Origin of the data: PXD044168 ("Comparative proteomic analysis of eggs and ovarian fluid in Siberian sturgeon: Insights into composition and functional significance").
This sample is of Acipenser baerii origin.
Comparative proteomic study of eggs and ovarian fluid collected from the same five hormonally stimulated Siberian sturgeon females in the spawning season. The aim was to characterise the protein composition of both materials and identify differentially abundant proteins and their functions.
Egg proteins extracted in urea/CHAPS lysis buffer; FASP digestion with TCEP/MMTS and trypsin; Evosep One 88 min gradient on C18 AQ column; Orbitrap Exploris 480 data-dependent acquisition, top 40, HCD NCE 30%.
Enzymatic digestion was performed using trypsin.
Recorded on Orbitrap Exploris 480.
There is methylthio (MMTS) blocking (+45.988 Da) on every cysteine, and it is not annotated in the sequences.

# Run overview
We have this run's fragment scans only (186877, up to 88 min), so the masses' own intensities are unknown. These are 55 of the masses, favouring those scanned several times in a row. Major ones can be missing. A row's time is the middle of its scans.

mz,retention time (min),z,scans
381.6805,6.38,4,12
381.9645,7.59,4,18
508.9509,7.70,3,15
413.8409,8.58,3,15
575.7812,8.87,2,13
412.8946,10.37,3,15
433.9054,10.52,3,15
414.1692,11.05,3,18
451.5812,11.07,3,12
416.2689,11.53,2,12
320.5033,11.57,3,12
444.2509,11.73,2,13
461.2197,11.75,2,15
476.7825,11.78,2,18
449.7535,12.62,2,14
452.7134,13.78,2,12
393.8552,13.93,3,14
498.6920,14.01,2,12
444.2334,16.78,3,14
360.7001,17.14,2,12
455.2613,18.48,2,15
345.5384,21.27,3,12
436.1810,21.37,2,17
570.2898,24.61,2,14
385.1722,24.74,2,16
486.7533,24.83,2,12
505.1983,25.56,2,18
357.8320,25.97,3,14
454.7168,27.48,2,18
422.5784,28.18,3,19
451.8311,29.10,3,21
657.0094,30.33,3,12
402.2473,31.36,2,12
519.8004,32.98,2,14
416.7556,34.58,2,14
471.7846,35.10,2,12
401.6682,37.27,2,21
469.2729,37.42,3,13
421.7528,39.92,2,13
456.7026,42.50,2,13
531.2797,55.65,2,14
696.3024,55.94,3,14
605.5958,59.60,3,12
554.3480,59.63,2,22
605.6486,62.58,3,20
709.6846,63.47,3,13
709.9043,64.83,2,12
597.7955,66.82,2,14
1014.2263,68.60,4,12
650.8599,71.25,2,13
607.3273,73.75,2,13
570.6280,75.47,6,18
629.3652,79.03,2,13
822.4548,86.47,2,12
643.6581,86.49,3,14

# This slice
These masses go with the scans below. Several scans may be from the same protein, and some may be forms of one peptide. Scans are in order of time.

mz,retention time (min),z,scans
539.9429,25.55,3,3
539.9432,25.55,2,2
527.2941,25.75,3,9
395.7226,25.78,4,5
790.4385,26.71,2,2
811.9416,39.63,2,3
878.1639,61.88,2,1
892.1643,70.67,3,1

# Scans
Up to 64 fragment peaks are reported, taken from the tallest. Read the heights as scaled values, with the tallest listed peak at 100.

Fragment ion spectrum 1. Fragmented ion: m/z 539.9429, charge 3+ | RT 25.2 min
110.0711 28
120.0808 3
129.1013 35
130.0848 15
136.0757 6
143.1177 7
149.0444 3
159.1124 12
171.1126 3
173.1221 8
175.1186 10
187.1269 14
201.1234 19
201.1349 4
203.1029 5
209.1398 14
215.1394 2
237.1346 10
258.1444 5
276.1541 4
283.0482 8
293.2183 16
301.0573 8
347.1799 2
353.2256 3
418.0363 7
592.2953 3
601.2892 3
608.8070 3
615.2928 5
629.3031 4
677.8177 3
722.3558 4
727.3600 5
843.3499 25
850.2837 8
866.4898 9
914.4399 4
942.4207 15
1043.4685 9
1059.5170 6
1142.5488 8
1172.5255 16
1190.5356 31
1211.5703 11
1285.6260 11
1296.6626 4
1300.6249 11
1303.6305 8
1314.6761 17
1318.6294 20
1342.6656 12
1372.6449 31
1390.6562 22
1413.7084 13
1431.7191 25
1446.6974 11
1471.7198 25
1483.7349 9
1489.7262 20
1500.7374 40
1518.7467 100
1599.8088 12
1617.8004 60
Leading candidate: VSLKPAHIEESLEK and a calcium ion in place of two protons (+37.947 Da), position not fixed by the fragments
Estimated confidence: 0.90
Matched peaks:
110.0711 28 H immonium
120.0808 3 ?
129.1013 35 y(1)-H2O
130.0848 15 y(1)-NH3
136.0757 6 ?
143.1177 7 ?
149.0444 3 ?
159.1124 12 a(2)
171.1126 3 ?
173.1221 8 ?
175.1186 10 ?
187.1269 14 ?
201.1234 19 internal-SL
201.1349 4 ?
203.1029 5 ?
209.1398 14 ?
215.1394 2 ?
237.1346 10 ?
258.1444 5 y(2)-H2O
276.1541 4 y(2)
283.0482 8 ?
293.2183 16 ?
301.0573 8 ?
347.1799 2 ?
353.2256 3 ?
418.0363 7 ?
592.2953 3 ?
601.2892 3 ?
608.8070 3 ?
615.2928 5 b(11)++
629.3031 4 ?
677.8177 3 ?
722.3558 4 ?
727.3600 5 ?
843.3499 25 ?
850.2837 8 ?
866.4898 9 ?
914.4399 4 ?
942.4207 15 ?
1043.4685 9 ?
1059.5170 6 ?
1142.5488 8 b(10)
1172.5255 16 y(10)-H2O
1190.5356 31 y(10)
1211.5703 11 b(11)-H2O
1285.6260 11 ?
1296.6626 4 ?
1300.6249 11 y(11)-H2O
1303.6305 8 ?
1314.6761 17 a(12)
1318.6294 20 y(11)
1342.6656 12 b(12)
1372.6449 31 ?
1390.6562 22 ?
1413.7084 13 y(12)-H2O
1431.7191 25 y(12)
1446.6974 11 ?
1471.7198 25 b(13)
1483.7349 9 ?
1489.7262 20 ?
1500.7374 40 y(13)-H2O
1518.7467 100 y(13)
1599.8088 12 ?
1617.8004 60 ?

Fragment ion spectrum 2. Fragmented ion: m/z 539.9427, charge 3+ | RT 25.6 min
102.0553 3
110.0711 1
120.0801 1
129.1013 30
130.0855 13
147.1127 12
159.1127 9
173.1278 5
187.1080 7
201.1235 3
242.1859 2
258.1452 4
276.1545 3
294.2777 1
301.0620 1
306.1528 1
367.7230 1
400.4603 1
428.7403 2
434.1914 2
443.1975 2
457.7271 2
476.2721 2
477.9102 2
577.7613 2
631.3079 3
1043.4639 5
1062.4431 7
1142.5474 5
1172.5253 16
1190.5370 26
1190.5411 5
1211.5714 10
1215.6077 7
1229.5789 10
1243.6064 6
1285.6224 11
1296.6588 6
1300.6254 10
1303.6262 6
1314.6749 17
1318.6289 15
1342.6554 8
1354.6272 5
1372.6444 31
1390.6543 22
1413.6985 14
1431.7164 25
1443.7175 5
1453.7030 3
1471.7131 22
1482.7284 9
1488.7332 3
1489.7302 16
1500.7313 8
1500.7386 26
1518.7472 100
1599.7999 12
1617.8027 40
The same precursor as scan 1 and at about the same time. Recurring here: that scan's b(10), b(12), b(13), y(2), y(10), y(11), y(12) and y(13).
Leading candidate: VSLKPAHIEESLEK with a calcium ion in place of two protons (+37.947 Da); the site is not settled
Estimated confidence: 0.90
Matched peaks:
102.0553 3 E immonium
110.0711 1 H immonium
120.0801 1 ?
129.1013 30 y(1)-H2O
130.0855 13 y(1)-NH3
147.1127 12 y(1)
159.1127 9 a(2)
173.1278 5 internal-SL-CO
187.1080 7 b(2)
201.1235 3 internal-SL
242.1859 2 internal-LK
258.1452 4 y(2)-H2O
276.1545 3 y(2)
294.2777 1 ?
301.0620 1 ?
306.1528 1 ?
367.7230 1 ?
400.4603 1 ?
428.7403 2 ?
434.1914 2 y(7)-H2O++
443.1975 2 y(7)++
457.7271 2 ?
476.2721 2 y(4)
477.9102 2 y(12)+++
577.7613 2 ?
631.3079 3 ?
1043.4639 5 ?
1062.4431 7 ?
1142.5474 5 b(10)
1172.5253 16 y(10)-H2O
1190.5370 26 y(10)
1190.5411 5 ?
1211.5714 10 b(11)-H2O
1215.6077 7 ?
1229.5789 10 b(11)
1243.6064 6 ?
1285.6224 11 ?
1296.6588 6 ?
1300.6254 10 y(11)-H2O
1303.6262 6 ?
1314.6749 17 a(12)
1318.6289 15 y(11)
1342.6554 8 b(12)
1354.6272 5 ?
1372.6444 31 ?
1390.6543 22 ?
1413.6985 14 y(12)-H2O
1431.7164 25 y(12)
1443.7175 5 a(13)
1453.7030 3 b(13)-H2O
1471.7131 22 b(13)
1482.7284 9 ?
1488.7332 3 ?
1489.7302 16 ?
1500.7313 8 ?
1500.7386 26 y(13)-H2O
1518.7472 100 y(13)
1599.7999 12 ?
1617.8027 40 ?

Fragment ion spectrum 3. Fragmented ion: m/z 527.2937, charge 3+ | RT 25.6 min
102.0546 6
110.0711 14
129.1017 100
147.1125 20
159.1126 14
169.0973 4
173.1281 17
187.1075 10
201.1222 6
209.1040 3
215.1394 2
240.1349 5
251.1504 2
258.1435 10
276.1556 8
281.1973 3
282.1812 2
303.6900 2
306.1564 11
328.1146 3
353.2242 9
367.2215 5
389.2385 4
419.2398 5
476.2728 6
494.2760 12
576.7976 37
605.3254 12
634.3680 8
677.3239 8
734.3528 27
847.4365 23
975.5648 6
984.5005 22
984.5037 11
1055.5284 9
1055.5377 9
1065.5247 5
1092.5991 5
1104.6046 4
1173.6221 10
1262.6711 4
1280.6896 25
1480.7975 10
Relative to scan 2, this peptide measures about 37.95 Da lighter. Recurring here: scan 2's b(2), y(1), y(2) and y(4). Moved by the same mass: that scan's b(10) to 1104.60, y(11) to 1280.69, y(13) to 1480.80.
Leading candidate: VSLKPAHIEESLEK
Estimated confidence: 0.99
Matched peaks:
102.0546 6 E immonium
110.0711 14 H immonium
129.1017 100 y(1)-H2O
147.1125 20 y(1)
159.1126 14 a(2)
169.0973 4 b(2)-H2O
173.1281 17 internal-SL-CO
187.1075 10 b(2)
201.1222 6 internal-SL
209.1040 3 internal-AH
215.1394 2 ?
240.1349 5 ?
251.1504 2 internal-HI
258.1435 10 y(2)-H2O
276.1556 8 y(2)
281.1973 3 ?
282.1812 2 b(3)-H2O
303.6900 2 ?
306.1564 11 internal-PAH
328.1146 3 ?
353.2242 9 ?
367.2215 5 b(7)++
389.2385 4 y(3)
419.2398 5 internal-PAHI
476.2728 6 y(4)
494.2760 12 ?
576.7976 37 y(10)++
605.3254 12 ?
634.3680 8 ?
677.3239 8 internal-PAHIEE
734.3528 27 y(6)
847.4365 23 y(7)
975.5648 6 b(9)
984.5005 22 y(8)
984.5037 11 ?
1055.5284 9 ?
1055.5377 9 y(9)
1065.5247 5 ?
1092.5991 5 ?
1104.6046 4 b(10)
1173.6221 10 b(11)-H2O
1262.6711 4 y(11)-H2O
1280.6896 25 y(11)
1480.7975 10 y(13)

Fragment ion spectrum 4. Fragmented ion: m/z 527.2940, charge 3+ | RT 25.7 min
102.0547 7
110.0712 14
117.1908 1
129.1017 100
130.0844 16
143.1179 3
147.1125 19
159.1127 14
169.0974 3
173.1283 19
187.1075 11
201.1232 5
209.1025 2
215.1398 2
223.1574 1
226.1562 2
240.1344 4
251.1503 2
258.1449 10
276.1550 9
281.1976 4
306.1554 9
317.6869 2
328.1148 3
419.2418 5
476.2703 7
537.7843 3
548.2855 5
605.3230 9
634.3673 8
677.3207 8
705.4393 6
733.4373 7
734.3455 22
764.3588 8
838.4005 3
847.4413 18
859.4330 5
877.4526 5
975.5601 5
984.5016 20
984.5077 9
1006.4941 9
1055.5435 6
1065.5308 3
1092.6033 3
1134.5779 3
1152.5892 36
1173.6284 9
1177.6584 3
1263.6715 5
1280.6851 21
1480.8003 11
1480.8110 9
Same precursor as scan 3 and at about the same time. Shared peaks include scan 3's y(1), y(2), y(4), y(7), y(8), y(9), y(11) and y(13).
Leading candidate: VSLKPAHIEESLEK
Estimated confidence: 0.99
Matched peaks:
102.0547 7 E immonium
110.0712 14 H immonium
117.1908 1 ?
129.1017 100 y(1)-H2O
130.0844 16 y(1)-NH3
143.1179 3 ?
147.1125 19 y(1)
159.1127 14 a(2)
169.0974 3 b(2)-H2O
173.1283 19 internal-SL-CO
187.1075 11 b(2)
201.1232 5 internal-SL
209.1025 2 internal-AH
215.1398 2 ?
223.1574 1 internal-HI-CO
226.1562 2 internal-KP
240.1344 4 ?
251.1503 2 internal-HI
258.1449 10 y(2)-H2O
276.1550 9 y(2)
281.1976 4 ?
306.1554 9 internal-PAH
317.6869 2 ?
328.1148 3 ?
419.2418 5 internal-PAHI
476.2703 7 y(4)
537.7843 3 ?
548.2855 5 internal-PAHIE
605.3230 9 ?
634.3673 8 ?
677.3207 8 internal-PAHIEE
705.4393 6 a(7)
733.4373 7 b(7)
734.3455 22 ?
764.3588 8 ?
838.4005 3 ?
847.4413 18 y(7)
859.4330 5 ?
877.4526 5 ?
975.5601 5 b(9)
984.5016 20 y(8)
984.5077 9 ?
1006.4941 9 ?
1055.5435 6 y(9)
1065.5308 3 ?
1092.6033 3 ?
1134.5779 3 y(10)-H2O
1152.5892 36 y(10)
1173.6284 9 b(11)-H2O
1177.6584 3 ?
1263.6715 5 y(11)-NH3
1280.6851 21 y(11)
1480.8003 11 y(13)
1480.8110 9 ?

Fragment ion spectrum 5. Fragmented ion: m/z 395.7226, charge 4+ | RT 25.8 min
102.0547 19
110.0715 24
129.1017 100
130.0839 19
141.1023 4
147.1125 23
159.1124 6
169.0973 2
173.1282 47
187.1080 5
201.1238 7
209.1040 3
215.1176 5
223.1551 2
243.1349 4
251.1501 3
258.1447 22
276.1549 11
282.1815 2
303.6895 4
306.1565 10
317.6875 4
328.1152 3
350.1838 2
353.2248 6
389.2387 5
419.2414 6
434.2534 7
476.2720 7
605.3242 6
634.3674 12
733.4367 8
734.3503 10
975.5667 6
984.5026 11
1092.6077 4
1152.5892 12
Same neutral mass as scan 4, at another charge and at about the same time. Shared peaks include scan 4's b(2), b(7), b(9), y(1), y(2), y(4), y(8) and y(10).
Leading candidate: VSLKPAHIEESLEK
Estimated confidence: 0.99
Matched peaks:
102.0547 19 E immonium
110.0715 24 H immonium
129.1017 100 y(1)-H2O
130.0839 19 y(1)-NH3
141.1023 4 ?
147.1125 23 y(1)
159.1124 6 a(2)
169.0973 2 b(2)-H2O
173.1282 47 internal-SL-CO
187.1080 5 b(2)
201.1238 7 internal-SL
209.1040 3 internal-AH
215.1176 5 ?
223.1551 2 internal-HI-CO
243.1349 4 internal-IE
251.1501 3 internal-HI
258.1447 22 y(2)-H2O
276.1549 11 y(2)
282.1815 2 b(3)-H2O
303.6895 4 ?
306.1565 10 internal-PAH
317.6875 4 ?
328.1152 3 ?
350.1838 2 ?
353.2248 6 ?
389.2387 5 y(3)
419.2414 6 internal-PAHI
434.2534 7 internal-KPAH
476.2720 7 y(4)
605.3242 6 y(5)
634.3674 12 ?
733.4367 8 b(7)
734.3503 10 y(6)
975.5667 6 b(9)
984.5026 11 y(8)
1092.6077 4 ?
1152.5892 12 y(10)

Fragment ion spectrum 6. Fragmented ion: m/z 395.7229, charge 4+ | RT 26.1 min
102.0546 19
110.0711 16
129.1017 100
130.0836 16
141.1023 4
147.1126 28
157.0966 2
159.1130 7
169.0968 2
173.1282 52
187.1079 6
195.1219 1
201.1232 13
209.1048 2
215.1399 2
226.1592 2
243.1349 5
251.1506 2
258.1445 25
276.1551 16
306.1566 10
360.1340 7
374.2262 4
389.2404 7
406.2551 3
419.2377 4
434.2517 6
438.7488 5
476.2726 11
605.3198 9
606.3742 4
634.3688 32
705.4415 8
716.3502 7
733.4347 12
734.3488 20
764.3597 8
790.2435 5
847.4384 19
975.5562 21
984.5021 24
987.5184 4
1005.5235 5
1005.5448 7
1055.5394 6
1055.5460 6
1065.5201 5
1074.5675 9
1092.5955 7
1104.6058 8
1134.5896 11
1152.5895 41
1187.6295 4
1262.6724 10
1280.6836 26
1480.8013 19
Same precursor as scan 5 and at about the same time. Recurring here: that scan's y(1), y(2), y(3), y(4), y(5), y(6), y(8) and y(10).
Leading candidate: VSLKPAHIEESLEK
Estimated confidence: 0.99
Matched peaks:
102.0546 19 E immonium
110.0711 16 H immonium
129.1017 100 y(1)-H2O
130.0836 16 ?
141.1023 4 ?
147.1126 28 y(1)
157.0966 2 ?
159.1130 7 a(2)
169.0968 2 b(2)-H2O
173.1282 52 internal-SL-CO
187.1079 6 b(2)
195.1219 1 y(3)++
201.1232 13 internal-SL
209.1048 2 internal-AH
215.1399 2 internal-IE-CO
226.1592 2 ?
243.1349 5 internal-IE
251.1506 2 internal-HI
258.1445 25 y(2)-H2O
276.1551 16 y(2)
306.1566 10 internal-PAH
360.1340 7 ?
374.2262 4 ?
389.2404 7 y(3)
406.2551 3 ?
419.2377 4 internal-PAHI
434.2517 6 internal-KPAH
438.7488 5 ?
476.2726 11 y(4)
605.3198 9 y(5)
606.3742 4 ?
634.3688 32 ?
705.4415 8 a(7)
716.3502 7 y(6)-H2O
733.4347 12 b(7)
734.3488 20 y(6)
764.3597 8 ?
790.2435 5 ?
847.4384 19 y(7)
975.5562 21 b(9)
984.5021 24 y(8)
987.5184 4 ?
1005.5235 5 ?
1005.5448 7 ?
1055.5394 6 y(9)
1055.5460 6 ?
1065.5201 5 ?
1074.5675 9 ?
1092.5955 7 ?
1104.6058 8 b(10)
1134.5896 11 y(10)-H2O
1152.5895 41 y(10)
1187.6295 4 ?
1262.6724 10 y(11)-H2O
1280.6836 26 y(11)
1480.8013 19 y(13)

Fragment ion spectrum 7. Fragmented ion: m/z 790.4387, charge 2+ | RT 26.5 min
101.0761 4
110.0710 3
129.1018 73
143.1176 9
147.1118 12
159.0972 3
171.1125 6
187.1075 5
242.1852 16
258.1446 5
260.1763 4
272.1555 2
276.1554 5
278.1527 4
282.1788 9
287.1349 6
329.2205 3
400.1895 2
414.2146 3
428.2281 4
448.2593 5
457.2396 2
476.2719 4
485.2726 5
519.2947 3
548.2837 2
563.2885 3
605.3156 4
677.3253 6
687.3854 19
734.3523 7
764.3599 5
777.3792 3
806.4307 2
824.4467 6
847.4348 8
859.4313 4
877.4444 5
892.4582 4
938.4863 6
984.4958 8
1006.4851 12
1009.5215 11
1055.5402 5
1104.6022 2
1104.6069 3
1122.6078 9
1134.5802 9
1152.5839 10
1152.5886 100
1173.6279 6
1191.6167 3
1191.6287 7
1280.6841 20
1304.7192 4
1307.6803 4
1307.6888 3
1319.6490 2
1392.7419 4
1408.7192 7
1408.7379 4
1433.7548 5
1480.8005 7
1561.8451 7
Same neutral mass as scan 6, in a different charge state and at about the same time. Shared peaks include scan 6's y(5), y(6), y(7), y(8), y(9), y(10), y(11) and y(13).
Leading candidate: VSLKPAHIEESLEK
Estimated confidence: 0.99
Matched peaks:
101.0761 4 ?
110.0710 3 H immonium
129.1018 73 y(1)-H2O
143.1176 9 ?
147.1118 12 y(1)
159.0972 3 ?
171.1125 6 ?
187.1075 5 b(2)
242.1852 16 internal-LK
258.1446 5 y(2)-H2O
260.1763 4 ?
272.1555 2 ?
276.1554 5 y(2)
278.1527 4 ?
282.1788 9 b(3)-H2O
287.1349 6 ?
329.2205 3 internal-SLK
400.1895 2 ?
414.2146 3 ?
428.2281 4 ?
448.2593 5 ?
457.2396 2 ?
476.2719 4 y(4)
485.2726 5 ?
519.2947 3 ?
548.2837 2 internal-PAHIE
563.2885 3 ?
605.3156 4 y(5)
677.3253 6 internal-PAHIEE
687.3854 19 ?
734.3523 7 y(6)
764.3599 5 ?
777.3792 3 ?
806.4307 2 ?
824.4467 6 ?
847.4348 8 y(7)
859.4313 4 ?
877.4444 5 ?
892.4582 4 ?
938.4863 6 ?
984.4958 8 y(8)
1006.4851 12 ?
1009.5215 11 ?
1055.5402 5 y(9)
1104.6022 2 ?
1104.6069 3 b(10)
1122.6078 9 ?
1134.5802 9 y(10)-H2O
1152.5839 10 ?
1152.5886 100 y(10)
1173.6279 6 b(11)-H2O
1191.6167 3 ?
1191.6287 7 b(11)
1280.6841 20 y(11)
1304.7192 4 b(12)
1307.6803 4 ?
1307.6888 3 ?
1319.6490 2 ?
1392.7419 4 ?
1408.7192 7 ?
1408.7379 4 ?
1433.7548 5 b(13)
1480.8005 7 y(13)
1561.8451 7 ?

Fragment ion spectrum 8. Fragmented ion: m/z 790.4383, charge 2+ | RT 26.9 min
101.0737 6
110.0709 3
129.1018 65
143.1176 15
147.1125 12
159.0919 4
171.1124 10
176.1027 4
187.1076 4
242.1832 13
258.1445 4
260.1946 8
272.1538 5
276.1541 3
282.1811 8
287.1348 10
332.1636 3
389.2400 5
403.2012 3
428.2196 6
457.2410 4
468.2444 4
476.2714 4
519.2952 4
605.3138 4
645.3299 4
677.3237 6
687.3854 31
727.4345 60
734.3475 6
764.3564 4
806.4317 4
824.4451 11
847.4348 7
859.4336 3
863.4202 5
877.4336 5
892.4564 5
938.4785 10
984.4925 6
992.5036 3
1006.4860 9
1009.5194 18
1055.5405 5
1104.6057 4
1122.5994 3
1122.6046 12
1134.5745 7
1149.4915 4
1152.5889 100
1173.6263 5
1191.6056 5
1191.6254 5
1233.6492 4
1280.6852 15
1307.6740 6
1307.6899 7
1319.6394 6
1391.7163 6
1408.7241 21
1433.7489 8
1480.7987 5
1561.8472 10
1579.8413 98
The same neutral mass as scan 6, at another charge. The peaks in common include scan 6's y(5), y(6), y(7), y(8), y(9), y(10), y(11) and y(13).
Leading candidate: VSLKPAHIEESLEK
Estimated confidence: 0.99
Matched peaks:
101.0737 6 ?
110.0709 3 H immonium
129.1018 65 y(1)-H2O
143.1176 15 ?
147.1125 12 y(1)
159.0919 4 ?
171.1124 10 ?
176.1027 4 ?
187.1076 4 b(2)
242.1832 13 ?
258.1445 4 y(2)-H2O
260.1946 8 ?
272.1538 5 ?
276.1541 3 y(2)
282.1811 8 b(3)-H2O
287.1348 10 ?
332.1636 3 ?
389.2400 5 y(3)
403.2012 3 ?
428.2196 6 ?
457.2410 4 ?
468.2444 4 ?
476.2714 4 y(4)
519.2952 4 ?
605.3138 4 y(5)
645.3299 4 ?
677.3237 6 internal-PAHIEE
687.3854 31 ?
727.4345 60 ?
734.3475 6 y(6)
764.3564 4 ?
806.4317 4 ?
824.4451 11 ?
847.4348 7 y(7)
859.4336 3 ?
863.4202 5 ?
877.4336 5 ?
892.4564 5 ?
938.4785 10 ?
984.4925 6 y(8)
992.5036 3 ?
1006.4860 9 ?
1009.5194 18 ?
1055.5405 5 y(9)
1104.6057 4 b(10)
1122.5994 3 ?
1122.6046 12 ?
1134.5745 7 y(10)-H2O
1149.4915 4 ?
1152.5889 100 y(10)
1173.6263 5 b(11)-H2O
1191.6056 5 ?
1191.6254 5 b(11)
1233.6492 4 ?
1280.6852 15 y(11)
1307.6740 6 ?
1307.6899 7 ?
1319.6394 6 ?
1391.7163 6 ?
1408.7241 21 ?
1433.7489 8 b(13)
1480.7987 5 y(13)
1561.8472 10 ?
1579.8413 98 ?

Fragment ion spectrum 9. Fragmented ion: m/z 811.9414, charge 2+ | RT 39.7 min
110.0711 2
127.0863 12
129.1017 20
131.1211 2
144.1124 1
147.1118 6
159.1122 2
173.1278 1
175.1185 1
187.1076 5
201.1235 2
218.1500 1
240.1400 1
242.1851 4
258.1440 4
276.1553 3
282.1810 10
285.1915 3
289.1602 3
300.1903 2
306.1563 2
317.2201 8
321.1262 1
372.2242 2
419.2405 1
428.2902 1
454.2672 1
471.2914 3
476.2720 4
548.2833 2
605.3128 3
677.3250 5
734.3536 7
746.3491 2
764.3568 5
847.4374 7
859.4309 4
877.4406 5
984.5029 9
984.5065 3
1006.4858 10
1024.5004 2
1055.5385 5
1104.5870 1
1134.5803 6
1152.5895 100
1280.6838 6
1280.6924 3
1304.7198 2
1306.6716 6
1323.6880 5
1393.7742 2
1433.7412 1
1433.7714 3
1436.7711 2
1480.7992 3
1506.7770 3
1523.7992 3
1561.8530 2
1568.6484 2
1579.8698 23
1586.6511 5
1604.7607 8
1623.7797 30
Compared with scan 7, this peptide measures about 43.01 Da heavier. Recurring here: scan 7's y(2), y(4), y(5), y(6), y(7), y(8), y(9) and y(10). Shifted by that mass: scan 7's y(11) to 1323.69, y(13) to 1523.80.
Leading candidate: VSLK(carb)PAHIEESLEK
Estimated confidence: 0.90
Matched peaks:
110.0711 2 H immonium
127.0863 12 ?
129.1017 20 y(1)-H2O
131.1211 2 ?
144.1124 1 ?
147.1118 6 y(1)
159.1122 2 a(2)
173.1278 1 internal-SL-CO
175.1185 1 ?
187.1076 5 b(2)
201.1235 2 internal-SL
218.1500 1 ?
240.1400 1 ?
242.1851 4 ?
258.1440 4 y(2)-H2O
276.1553 3 y(2)
282.1810 10 b(3)-H2O
285.1915 3 internal-LK(carb)
289.1602 3 ?
300.1903 2 b(3)
306.1563 2 internal-PAH
317.2201 8 ?
321.1262 1 ?
372.2242 2 internal-SLK(carb)
419.2405 1 internal-PAHI
428.2902 1 ?
454.2672 1 b(4)-NH3
471.2914 3 b(4)
476.2720 4 y(4)
548.2833 2 internal-PAHIE
605.3128 3 y(5)
677.3250 5 internal-PAHIEE
734.3536 7 y(6)
746.3491 2 ?
764.3568 5 ?
847.4374 7 y(7)
859.4309 4 ?
877.4406 5 ?
984.5029 9 y(8)
984.5065 3 ?
1006.4858 10 ?
1024.5004 2 ?
1055.5385 5 y(9)
1104.5870 1 ?
1134.5803 6 y(10)-H2O
1152.5895 100 y(10)
1280.6838 6 ?
1280.6924 3 ?
1304.7198 2 ?
1306.6716 6 y(11)-NH3
1323.6880 5 y(11)
1393.7742 2 ?
1433.7412 1 ?
1433.7714 3 ?
1436.7711 2 y(12)
1480.7992 3 ?
1506.7770 3 y(13)-NH3
1523.7992 3 y(13)
1561.8530 2 ?
1568.6484 2 ?
1579.8698 23 ?
1586.6511 5 ?
1604.7607 8 ?
1623.7797 30 ?

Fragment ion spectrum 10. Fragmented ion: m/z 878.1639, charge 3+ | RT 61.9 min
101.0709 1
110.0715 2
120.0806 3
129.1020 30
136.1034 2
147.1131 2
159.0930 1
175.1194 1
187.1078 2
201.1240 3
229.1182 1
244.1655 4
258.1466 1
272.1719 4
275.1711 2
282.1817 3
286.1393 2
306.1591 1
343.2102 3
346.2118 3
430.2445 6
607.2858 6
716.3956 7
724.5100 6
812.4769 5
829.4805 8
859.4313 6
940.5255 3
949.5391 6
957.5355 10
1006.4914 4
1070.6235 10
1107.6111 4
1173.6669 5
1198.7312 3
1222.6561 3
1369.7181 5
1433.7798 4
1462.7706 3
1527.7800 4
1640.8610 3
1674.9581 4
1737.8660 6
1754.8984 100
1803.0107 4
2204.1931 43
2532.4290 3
Leading candidate: VSLKPAHIEESLEKLQIEIQAGAK with an M+1 precursor
Estimated confidence: 0.90
Matched peaks:
101.0709 1 Q immonium
110.0715 2 H immonium
120.0806 3 ?
129.1020 30 y(1)-H2O
136.1034 2 ?
147.1131 2 y(1)
159.0930 1 ?
175.1194 1 ?
187.1078 2 b(2)
201.1240 3 y(2)-NH3
229.1182 1 ?
244.1655 4 ?
258.1466 1 y(3)-NH3
272.1719 4 ?
275.1711 2 y(3)
282.1817 3 b(3)-H2O
286.1393 2 ?
306.1591 1 internal-PAH
343.2102 3 ?
346.2118 3 y(4)
430.2445 6 ?
607.2858 6 ?
716.3956 7 y(7)
724.5100 6 ?
812.4769 5 ?
829.4805 8 y(8)
859.4313 6 ?
940.5255 3 y(9)-NH3
949.5391 6 b(17)-H2O++
957.5355 10 y(9)
1006.4914 4 ?
1070.6235 10 y(10)
1107.6111 4 ?
1173.6669 5 ?
1198.7312 3 y(11)
1222.6561 3 ?
1369.7181 5 ?
1433.7798 4 b(13)
1462.7706 3 ?
1527.7800 4 ?
1640.8610 3 ?
1674.9581 4 b(15)
1737.8660 6 ?
1754.8984 100 ?
1803.0107 4 b(16)
2204.1931 43 y(20)
2532.4290 3 y(23)

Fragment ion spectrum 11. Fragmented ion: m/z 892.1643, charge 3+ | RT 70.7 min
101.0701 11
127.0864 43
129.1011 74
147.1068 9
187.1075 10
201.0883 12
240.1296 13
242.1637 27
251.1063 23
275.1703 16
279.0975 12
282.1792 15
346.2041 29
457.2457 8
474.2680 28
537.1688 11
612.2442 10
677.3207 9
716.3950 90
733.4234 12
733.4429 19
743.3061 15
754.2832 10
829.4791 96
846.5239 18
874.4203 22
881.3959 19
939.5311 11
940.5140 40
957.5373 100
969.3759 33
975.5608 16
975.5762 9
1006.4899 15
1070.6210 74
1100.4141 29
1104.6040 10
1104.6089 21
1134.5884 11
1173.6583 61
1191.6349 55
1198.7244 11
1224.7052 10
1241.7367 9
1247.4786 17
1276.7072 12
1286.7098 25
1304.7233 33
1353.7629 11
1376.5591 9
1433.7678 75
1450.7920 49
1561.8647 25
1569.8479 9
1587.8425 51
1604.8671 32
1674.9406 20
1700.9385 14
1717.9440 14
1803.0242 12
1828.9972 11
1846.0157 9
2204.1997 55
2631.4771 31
Compared with scan 7, this peptide measures about 1094.61 Da heavier. Shared peaks include scan 7's b(2), b(10), b(11), b(12) and b(13). Moved by the same mass: that scan's y(1) to 1241.74 (y(11) here), y(6) to 1829.00 (y(16) here).
Leading candidate: VSLKPAHIEESLEK(carb)LQIEIQAGAK
Estimated confidence: 0.90
Matched peaks:
101.0701 11 Q immonium
127.0864 43 ?
129.1011 74 y(1)-H2O
147.1068 9 ?
187.1075 10 b(2)
201.0883 12 ?
240.1296 13 ?
242.1637 27 ?
251.1063 23 ?
275.1703 16 y(3)
279.0975 12 ?
282.1792 15 b(3)-H2O
346.2041 29 y(4)
457.2457 8 y(5)-NH3
474.2680 28 y(5)
537.1688 11 ?
612.2442 10 ?
677.3207 9 ?
716.3950 90 y(7)
733.4234 12 y(13)-H2O++
733.4429 19 b(7)
743.3061 15 ?
754.2832 10 ?
829.4791 96 y(8)
846.5239 18 b(8)
874.4203 22 ?
881.3959 19 ?
939.5311 11 y(9)-H2O
940.5140 40 y(9)-NH3
957.5373 100 y(9)
969.3759 33 ?
975.5608 16 b(9)
975.5762 9 ?
1006.4899 15 ?
1070.6210 74 y(10)
1100.4141 29 ?
1104.6040 10 b(10)
1104.6089 21 ?
1134.5884 11 ?
1173.6583 61 ?
1191.6349 55 b(11)
1198.7244 11 ?
1224.7052 10 y(11)-NH3
1241.7367 9 y(11)
1247.4786 17 ?
1276.7072 12 ?
1286.7098 25 b(12)-H2O
1304.7233 33 b(12)
1353.7629 11 y(12)-NH3
1376.5591 9 ?
1433.7678 75 b(13)
1450.7920 49 ?
1561.8647 25 ?
1569.8479 9 ?
1587.8425 51 b(14)-NH3
1604.8671 32 b(14)
1674.9406 20 ?
1700.9385 14 b(15)-NH3
1717.9440 14 b(15)
1803.0242 12 ?
1828.9972 11 y(16)
1846.0157 9 b(16)
2204.1997 55 ?
2631.4771 31 ?

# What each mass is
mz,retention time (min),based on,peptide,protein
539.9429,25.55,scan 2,VSLKPAHIEESLEK + a calcium ion in place of two protons (+37.947 Da) (site open),Vitellogenin-like (A0AAD8G1Q3)
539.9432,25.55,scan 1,"VSLKPAHIEESLEK and a calcium ion in place of two protons (+37.947 Da), position not fixed by the fragments",Vitellogenin-like (A0AAD8G1Q3)
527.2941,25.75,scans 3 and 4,VSLKPAHIEESLEK,Vitellogenin-like (A0AAD8G1Q3)
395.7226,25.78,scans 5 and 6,VSLKPAHIEESLEK,Vitellogenin-like (A0AAD8G1Q3)
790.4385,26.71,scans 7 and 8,VSLKPAHIEESLEK,Vitellogenin-like (A0AAD8G1Q3)
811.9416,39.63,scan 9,VSLK(carb)PAHIEESLEK,Vitellogenin-like (A0AAD8G1Q3)
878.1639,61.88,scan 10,VSLKPAHIEESLEKLQIEIQAGAK with an M+1 precursor,Vitellogenin-like (A0AAD8G1Q3)
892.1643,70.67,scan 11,VSLKPAHIEESLEK(carb)LQIEIQAGAK,Vitellogenin-like (A0AAD8G1Q3)

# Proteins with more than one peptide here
- Scans 1, 2, 3, 4, 5, 6, 7, 8, 9, 10 and 11: 2 peptides of Vitellogenin-like (AOXY_G13922, A0AAD8G1Q3, Acipenser oxyrinchus). These scans cover residues 1026-1049 of its 1749 residues.